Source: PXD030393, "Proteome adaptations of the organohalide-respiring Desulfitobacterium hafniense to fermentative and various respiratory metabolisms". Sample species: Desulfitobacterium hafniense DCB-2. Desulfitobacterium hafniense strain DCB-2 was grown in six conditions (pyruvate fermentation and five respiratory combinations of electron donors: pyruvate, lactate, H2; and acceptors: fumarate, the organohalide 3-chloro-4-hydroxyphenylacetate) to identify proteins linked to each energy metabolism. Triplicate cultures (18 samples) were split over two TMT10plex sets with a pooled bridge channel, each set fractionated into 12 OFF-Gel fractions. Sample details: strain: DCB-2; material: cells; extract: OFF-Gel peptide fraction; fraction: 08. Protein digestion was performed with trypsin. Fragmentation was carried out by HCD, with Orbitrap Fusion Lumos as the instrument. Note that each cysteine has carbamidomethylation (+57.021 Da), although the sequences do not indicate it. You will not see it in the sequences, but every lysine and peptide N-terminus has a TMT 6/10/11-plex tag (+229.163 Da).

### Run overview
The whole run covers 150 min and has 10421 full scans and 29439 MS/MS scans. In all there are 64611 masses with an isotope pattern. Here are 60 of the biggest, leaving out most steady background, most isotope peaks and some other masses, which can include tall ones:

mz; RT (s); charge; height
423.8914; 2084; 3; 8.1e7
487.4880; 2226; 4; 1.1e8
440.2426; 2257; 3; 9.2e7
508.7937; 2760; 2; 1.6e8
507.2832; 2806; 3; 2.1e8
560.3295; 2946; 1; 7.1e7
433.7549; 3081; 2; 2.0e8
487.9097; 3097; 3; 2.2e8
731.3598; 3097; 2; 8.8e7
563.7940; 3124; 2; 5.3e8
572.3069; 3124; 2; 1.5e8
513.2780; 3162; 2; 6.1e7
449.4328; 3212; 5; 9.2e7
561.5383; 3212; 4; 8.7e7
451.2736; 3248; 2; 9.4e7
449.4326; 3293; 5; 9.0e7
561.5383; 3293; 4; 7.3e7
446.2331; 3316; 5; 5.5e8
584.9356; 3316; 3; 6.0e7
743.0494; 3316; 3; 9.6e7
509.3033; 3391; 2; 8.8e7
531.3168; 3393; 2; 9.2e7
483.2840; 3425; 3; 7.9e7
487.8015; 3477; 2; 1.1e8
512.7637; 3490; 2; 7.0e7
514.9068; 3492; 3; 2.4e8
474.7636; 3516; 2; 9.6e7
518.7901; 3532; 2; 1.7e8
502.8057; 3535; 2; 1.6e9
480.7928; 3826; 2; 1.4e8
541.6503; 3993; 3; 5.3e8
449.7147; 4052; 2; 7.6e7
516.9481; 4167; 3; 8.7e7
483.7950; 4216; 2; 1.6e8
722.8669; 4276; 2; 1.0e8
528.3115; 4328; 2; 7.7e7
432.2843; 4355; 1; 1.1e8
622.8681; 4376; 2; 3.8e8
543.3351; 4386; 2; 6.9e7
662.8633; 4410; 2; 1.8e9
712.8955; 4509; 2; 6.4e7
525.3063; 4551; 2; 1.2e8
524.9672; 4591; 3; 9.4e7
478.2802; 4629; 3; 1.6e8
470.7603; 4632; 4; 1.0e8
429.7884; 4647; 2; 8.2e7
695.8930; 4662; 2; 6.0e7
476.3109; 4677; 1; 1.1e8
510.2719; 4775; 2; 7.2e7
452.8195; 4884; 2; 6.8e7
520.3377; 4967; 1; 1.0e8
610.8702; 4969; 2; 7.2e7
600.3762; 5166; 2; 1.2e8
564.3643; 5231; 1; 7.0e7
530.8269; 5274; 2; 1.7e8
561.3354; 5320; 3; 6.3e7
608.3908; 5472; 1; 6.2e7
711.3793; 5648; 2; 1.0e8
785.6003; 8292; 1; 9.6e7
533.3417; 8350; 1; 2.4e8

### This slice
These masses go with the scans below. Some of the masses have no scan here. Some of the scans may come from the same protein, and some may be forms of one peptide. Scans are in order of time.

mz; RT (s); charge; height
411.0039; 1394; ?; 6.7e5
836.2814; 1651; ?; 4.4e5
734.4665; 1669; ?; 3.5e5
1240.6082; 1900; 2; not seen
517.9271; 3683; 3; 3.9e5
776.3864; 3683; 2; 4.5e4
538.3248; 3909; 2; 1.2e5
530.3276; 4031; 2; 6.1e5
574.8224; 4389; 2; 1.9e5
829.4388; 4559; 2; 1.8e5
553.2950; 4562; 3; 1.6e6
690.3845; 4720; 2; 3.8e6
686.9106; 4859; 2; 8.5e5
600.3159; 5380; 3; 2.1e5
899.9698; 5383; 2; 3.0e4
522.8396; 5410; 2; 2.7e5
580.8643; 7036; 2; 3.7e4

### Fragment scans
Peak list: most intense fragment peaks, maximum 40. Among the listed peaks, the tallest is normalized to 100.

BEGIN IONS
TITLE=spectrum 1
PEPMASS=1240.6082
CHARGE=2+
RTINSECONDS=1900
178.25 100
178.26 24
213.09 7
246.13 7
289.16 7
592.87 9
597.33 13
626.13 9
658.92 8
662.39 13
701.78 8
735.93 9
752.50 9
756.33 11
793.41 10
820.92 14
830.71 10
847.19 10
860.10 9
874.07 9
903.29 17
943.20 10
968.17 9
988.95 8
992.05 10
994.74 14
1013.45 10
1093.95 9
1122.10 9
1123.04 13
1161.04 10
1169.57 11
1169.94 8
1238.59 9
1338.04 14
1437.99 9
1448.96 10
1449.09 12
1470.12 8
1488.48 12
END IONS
Peak annotations: nothing assigned
Top candidate: unassigned

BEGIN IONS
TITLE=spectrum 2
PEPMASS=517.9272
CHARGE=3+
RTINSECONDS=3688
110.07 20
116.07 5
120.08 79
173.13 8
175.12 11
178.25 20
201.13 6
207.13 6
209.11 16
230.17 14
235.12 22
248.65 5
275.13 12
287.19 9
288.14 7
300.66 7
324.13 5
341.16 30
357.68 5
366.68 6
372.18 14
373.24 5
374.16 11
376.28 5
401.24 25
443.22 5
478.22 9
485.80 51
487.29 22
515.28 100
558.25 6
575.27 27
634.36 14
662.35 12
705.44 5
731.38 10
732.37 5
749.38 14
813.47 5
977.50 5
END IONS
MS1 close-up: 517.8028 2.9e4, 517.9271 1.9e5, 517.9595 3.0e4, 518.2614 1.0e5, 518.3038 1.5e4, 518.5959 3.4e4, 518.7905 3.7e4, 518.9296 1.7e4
Peak annotations:
341.16 y3
478.22 y4
575.27 y5
288.14 y5++
287.19 b1
401.24 b2
515.28 b3
662.35 b4
749.38 b5
977.50 b7
324.13 y3-NH3
558.25 y5-NH3
731.38 b5-H2O
732.37 b5-NH3
373.24 a2
487.29 a3
634.36 a4
173.13 int SL-CO
201.13 int SL
207.13 int PH-CO
209.11 int HA
235.12 int PH
275.13 int HH
372.18 int PHH
443.22 int PHHA
110.07 imm H
120.08 imm F
230.17 tag ion
Top candidate: GNNFSLDPHHAN, 99%
Protein: Gamma-glutamyltransferase (Dhaf_3867, B8FS95)

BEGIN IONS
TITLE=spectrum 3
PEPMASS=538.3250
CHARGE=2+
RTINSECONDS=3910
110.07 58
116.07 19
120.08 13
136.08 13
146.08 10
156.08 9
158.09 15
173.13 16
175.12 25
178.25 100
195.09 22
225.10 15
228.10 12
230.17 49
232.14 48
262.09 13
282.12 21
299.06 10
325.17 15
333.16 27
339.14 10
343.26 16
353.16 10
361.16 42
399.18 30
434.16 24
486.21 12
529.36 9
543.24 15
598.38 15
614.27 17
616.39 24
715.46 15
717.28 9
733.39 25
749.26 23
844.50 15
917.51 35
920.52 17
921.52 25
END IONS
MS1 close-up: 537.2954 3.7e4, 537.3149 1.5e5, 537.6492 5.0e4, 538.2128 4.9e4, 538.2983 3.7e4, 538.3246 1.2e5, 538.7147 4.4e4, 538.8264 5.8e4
Peak annotations:
175.12 y1
232.14 y2
733.39 y7
343.26 b1
529.36 b3
616.39 b4
715.46 b5
844.50 b6
158.09 y1-NH3
598.38 b4-H2O
230.17 tag ion
Top candidate: IVSSVEGR, 99%
Protein: Anthranilate synthase (Dhaf_4375, B8FVH8)

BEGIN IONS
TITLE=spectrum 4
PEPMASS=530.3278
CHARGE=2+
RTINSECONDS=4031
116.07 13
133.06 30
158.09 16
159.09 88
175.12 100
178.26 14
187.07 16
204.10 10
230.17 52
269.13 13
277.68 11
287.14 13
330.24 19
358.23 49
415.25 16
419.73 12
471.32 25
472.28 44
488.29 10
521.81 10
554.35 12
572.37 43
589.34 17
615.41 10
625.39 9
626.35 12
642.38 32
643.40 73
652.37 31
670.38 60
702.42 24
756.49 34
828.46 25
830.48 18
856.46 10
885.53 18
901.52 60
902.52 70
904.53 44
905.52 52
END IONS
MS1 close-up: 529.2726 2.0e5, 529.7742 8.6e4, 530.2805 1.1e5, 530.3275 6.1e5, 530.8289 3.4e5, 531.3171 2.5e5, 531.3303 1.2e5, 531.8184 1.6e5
Peak annotations:
175.12 y1
488.29 y4
589.34 y5
702.42 y6
358.23 b1
471.32 b2
572.37 b3
643.40 b4
756.49 b5
885.53 b6
158.09 y1-NH3
287.14 y2-NH3
554.35 b3-H2O
625.39 b4-H2O
330.24 a1
615.41 a4
521.81 prec-NH3++
230.17 tag ion
Top candidate: QITALER, 99%
Protein: tRNA modification GTPase MnmE (mnmE, Q24M98)

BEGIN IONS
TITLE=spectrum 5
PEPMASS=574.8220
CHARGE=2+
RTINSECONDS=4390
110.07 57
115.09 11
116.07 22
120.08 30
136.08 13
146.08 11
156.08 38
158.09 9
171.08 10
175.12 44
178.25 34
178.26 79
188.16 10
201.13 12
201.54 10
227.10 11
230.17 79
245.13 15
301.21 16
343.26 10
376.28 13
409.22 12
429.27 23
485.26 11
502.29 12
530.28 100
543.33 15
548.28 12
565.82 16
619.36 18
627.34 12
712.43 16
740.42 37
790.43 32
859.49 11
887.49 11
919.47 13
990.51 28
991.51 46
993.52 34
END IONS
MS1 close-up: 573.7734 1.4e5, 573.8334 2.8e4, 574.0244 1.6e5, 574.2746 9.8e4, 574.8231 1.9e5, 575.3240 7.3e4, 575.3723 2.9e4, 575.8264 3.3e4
Peak annotations:
175.12 y1
409.22 y3
619.36 y5
790.43 y7
530.28 b3
627.34 b4
740.42 b5
887.49 b6
158.09 y1-NH3
245.13 y2-NH3
502.29 a3
712.43 a5
859.49 a6
565.82 prec-H2O++
120.08 imm F
230.17 tag ion
Top candidate: EGNPLFSR, 99%
Protein: Putative cell wall binding repeat 2-containing protein (Dhaf_4506, B8FWK9)

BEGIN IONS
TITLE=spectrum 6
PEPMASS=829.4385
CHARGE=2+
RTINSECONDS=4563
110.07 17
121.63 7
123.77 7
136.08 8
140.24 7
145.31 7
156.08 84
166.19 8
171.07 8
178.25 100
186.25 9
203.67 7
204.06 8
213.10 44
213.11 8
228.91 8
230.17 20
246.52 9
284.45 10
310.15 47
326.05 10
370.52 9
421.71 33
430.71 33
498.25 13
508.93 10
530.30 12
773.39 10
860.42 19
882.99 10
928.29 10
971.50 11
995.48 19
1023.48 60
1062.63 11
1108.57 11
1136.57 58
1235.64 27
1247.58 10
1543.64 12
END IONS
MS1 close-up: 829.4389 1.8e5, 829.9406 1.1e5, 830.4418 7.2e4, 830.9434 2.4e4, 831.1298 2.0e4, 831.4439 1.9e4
Peak annotations:
156.08 y1
213.10 y2
310.15 y3
530.30 b2
773.39 b4
860.42 b5
1023.48 b6
1136.57 b7
1235.64 b8
995.48 a6
1108.57 a7
110.07 imm H
136.08 imm Y
230.17 tag ion
Top candidate: YHENSYIVIPGH, 99%
Protein: REase associating with pPIWI RE domain-containing protein (Dhaf_0645, B8FVS4)

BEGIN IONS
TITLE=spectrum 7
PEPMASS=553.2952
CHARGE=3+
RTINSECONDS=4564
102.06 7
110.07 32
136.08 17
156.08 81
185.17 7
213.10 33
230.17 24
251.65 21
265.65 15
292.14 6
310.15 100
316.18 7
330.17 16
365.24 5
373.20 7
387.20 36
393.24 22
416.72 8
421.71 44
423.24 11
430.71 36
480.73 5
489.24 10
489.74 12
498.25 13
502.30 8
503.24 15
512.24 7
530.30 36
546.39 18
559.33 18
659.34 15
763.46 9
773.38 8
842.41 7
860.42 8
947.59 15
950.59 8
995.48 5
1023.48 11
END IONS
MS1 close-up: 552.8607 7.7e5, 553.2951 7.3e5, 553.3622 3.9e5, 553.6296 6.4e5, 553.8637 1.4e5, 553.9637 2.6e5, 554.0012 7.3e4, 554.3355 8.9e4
The same neutral mass as scan 6, at another charge and at about the same time. Shared peaks include that scan's b2, b4, b5, b6, y1, y2 and y3.
Peak annotations:
156.08 y1
213.10 y2
310.15 y3
423.24 y4
393.24 b1
530.30 b2
265.65 b2++
659.34 b3
330.17 b3++
773.38 b4
387.20 b4++
860.42 b5
430.71 b5++
1023.48 b6
512.24 b6++
292.14 y3-H2O
842.41 b5-H2O
421.71 b5-H2O++
503.24 b6-H2O++
365.24 a1
502.30 a2
995.48 a6
102.06 imm E
110.07 imm H
136.08 imm Y
230.17 tag ion
Top candidate: YHENSYIVIPGH, 99%
Protein: REase associating with pPIWI RE domain-containing protein (Dhaf_0645, B8FVS4)

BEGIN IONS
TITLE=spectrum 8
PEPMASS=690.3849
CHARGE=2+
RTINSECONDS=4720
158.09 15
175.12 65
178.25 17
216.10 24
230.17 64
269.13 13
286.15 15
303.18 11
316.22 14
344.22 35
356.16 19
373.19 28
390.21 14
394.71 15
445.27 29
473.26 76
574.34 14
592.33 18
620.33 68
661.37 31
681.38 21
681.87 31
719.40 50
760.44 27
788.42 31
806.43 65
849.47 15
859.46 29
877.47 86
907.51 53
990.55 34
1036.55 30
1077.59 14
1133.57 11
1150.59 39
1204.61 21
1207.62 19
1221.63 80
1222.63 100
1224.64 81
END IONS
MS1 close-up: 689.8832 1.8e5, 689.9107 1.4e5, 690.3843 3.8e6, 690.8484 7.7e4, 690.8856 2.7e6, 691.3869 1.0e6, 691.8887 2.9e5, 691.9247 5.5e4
Peak annotations:
175.12 y1
390.21 y4
1036.55 y9
344.22 b1
877.47 b5
990.55 b6
158.09 y1-NH3
373.19 y4-NH3
859.46 b5-H2O
316.22 a1
849.47 a5
681.38 prec-H2O++
681.87 prec-NH3++
216.10 int ASG
230.17 tag ion
Top candidate: NYQELIASGR, 55%; alternatively NYQELISAGR, 5%
Protein: Transcriptional regulator, TetR family (Dhaf_3095, B8G057), if the peptide is right

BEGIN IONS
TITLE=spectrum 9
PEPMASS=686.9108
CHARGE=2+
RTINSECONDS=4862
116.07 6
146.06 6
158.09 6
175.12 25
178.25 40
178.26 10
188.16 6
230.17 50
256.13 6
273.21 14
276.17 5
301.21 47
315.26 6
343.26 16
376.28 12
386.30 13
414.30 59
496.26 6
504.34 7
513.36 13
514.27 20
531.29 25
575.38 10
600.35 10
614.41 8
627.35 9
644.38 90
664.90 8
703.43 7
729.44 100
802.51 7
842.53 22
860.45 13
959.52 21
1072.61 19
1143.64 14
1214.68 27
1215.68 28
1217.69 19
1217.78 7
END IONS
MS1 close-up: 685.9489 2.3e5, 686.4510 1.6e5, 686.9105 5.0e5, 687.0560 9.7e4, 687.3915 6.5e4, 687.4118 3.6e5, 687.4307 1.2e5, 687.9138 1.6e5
Peak annotations:
175.12 y1
276.17 y2
531.29 y5
644.38 y6
860.45 y8
959.52 y9
1072.61 y10
301.21 b1
414.30 b2
513.36 b3
614.41 b4
729.44 b5
842.53 b6
158.09 y1-NH3
514.27 y5-NH3
627.35 y6-NH3
273.21 a1
386.30 a2
256.13 int PGT
230.17 tag ion
Top candidate: AIVTDIPGTTR, 99%
Protein: tRNA modification GTPase MnmE (mnmE, Q24M98)

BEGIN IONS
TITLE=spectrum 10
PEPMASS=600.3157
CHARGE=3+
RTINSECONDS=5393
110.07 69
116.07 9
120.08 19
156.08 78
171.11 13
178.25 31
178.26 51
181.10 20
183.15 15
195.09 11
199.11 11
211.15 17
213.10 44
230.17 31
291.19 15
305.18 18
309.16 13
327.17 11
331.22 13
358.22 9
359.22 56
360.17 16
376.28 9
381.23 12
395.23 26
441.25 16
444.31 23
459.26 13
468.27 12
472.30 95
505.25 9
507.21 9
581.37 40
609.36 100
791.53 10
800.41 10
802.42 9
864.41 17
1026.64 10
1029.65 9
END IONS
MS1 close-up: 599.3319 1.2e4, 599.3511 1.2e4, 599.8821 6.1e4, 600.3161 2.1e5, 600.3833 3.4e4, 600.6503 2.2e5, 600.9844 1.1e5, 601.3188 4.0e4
Peak annotations:
156.08 y1
213.10 y2
360.17 y3
507.21 y4
864.41 y7
359.22 b1
472.30 b2
609.36 b3
305.18 b3++
468.27 b6++
195.09 y2-H2O
800.41 y7-CH4SO
395.23 b5-H2O++
459.26 b6-H2O++
331.22 a1
444.31 a2
581.37 a3
171.11 int PT-CO
181.10 int PT-H2O
183.15 int PL-CO
199.11 int PT
211.15 int PL
309.16 int PTQ-H2O
327.17 int PTQ
358.22 int PLF
505.25 int PLFM[Oxidation]
110.07 imm H
120.08 imm F
230.17 tag ion
Top candidate: ELHPTQPLFM[Oxidation]FGH, 98%
Protein: Acylglycerol lipase (Dhaf_0374, B8G1R8)

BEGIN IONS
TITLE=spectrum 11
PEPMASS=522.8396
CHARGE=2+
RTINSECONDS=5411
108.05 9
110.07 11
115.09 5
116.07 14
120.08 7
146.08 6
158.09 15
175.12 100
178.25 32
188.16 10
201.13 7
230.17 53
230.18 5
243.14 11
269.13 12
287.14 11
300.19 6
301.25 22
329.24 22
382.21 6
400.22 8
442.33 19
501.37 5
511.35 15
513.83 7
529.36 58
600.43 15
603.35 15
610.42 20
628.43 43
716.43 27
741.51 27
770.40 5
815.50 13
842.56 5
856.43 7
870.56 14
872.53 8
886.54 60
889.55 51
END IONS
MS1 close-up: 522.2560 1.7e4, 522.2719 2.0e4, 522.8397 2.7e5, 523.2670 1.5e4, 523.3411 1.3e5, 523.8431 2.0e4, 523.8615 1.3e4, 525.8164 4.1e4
Peak annotations:
175.12 y1
603.35 y5
716.43 y6
329.24 b1
442.33 b2
529.36 b3
628.43 b4
741.51 b5
870.56 b6
158.09 y1-NH3
287.14 y2-NH3
400.22 y3-NH3
511.35 b3-H2O
610.42 b4-H2O
301.25 a1
501.37 a3
600.43 a4
842.56 a6
513.83 prec-H2O++
201.13 int LS
243.14 int LE
300.19 int LSV
230.17 tag ion
Top candidate: VLSVLER, 98%
Protein: REase associating with pPIWI RE domain-containing protein (Dhaf_0645, B8FVS4)

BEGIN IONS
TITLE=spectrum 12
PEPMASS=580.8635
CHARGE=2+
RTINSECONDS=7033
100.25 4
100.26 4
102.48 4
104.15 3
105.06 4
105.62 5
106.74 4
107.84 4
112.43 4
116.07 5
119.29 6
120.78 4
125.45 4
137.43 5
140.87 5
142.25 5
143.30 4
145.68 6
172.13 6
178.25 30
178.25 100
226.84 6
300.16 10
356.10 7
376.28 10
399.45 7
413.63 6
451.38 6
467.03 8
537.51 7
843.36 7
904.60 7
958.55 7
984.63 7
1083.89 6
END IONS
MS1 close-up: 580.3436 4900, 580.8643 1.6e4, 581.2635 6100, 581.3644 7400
Peak annotations: nothing assigned
Top candidate: unknown

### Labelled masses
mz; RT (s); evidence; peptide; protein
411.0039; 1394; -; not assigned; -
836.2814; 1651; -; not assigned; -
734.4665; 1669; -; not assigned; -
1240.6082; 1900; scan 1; not assigned; -
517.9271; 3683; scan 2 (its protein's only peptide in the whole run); GNNFSLDPHHAN; Gamma-glutamyltransferase (B8FS95) (rests on one peptide)
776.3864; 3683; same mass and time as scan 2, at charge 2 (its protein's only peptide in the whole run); GNNFSLDPHHAN; Gamma-glutamyltransferase (B8FS95) (rests on one peptide)
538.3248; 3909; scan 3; IVSSVEGR; Anthranilate synthase (B8FVH8)
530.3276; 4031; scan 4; QITALER; mnmE
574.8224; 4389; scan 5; EGNPLFSR; Putative cell wall binding repeat 2-containing protein (B8FWK9)
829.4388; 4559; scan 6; YHENSYIVIPGH; REase associating with pPIWI RE domain-containing protein (B8FVS4)
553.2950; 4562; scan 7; YHENSYIVIPGH; REase associating with pPIWI RE domain-containing protein (B8FVS4)
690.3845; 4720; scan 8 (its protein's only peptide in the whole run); NYQELIASGR (uncertain); Transcriptional regulator, TetR family (B8G057), if the peptide is right (rests on one peptide)
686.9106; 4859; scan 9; AIVTDIPGTTR; mnmE
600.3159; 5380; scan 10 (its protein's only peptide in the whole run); ELHPTQPLFM[Oxidation]FGH; Acylglycerol lipase (B8G1R8) (rests on one peptide)
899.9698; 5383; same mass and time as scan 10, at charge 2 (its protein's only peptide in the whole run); ELHPTQPLFM[Oxidation]FGH; Acylglycerol lipase (B8G1R8) (rests on one peptide)
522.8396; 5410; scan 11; VLSVLER; REase associating with pPIWI RE domain-containing protein (B8FVS4)
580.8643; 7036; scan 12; not assigned; -

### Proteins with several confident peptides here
- Scans 4 and 9: 2 peptides of tRNA modification GTPase MnmE (mnmE, Q24M98). These scans cover residues 245-255 and 397-403 of its 459 residues.
- Scans 6, 7 and 11: 2 peptides of REase associating with pPIWI RE domain-containing protein (Dhaf_0645, B8FVS4). These scans cover residues 300-311 and 343-349 of its 354 residues.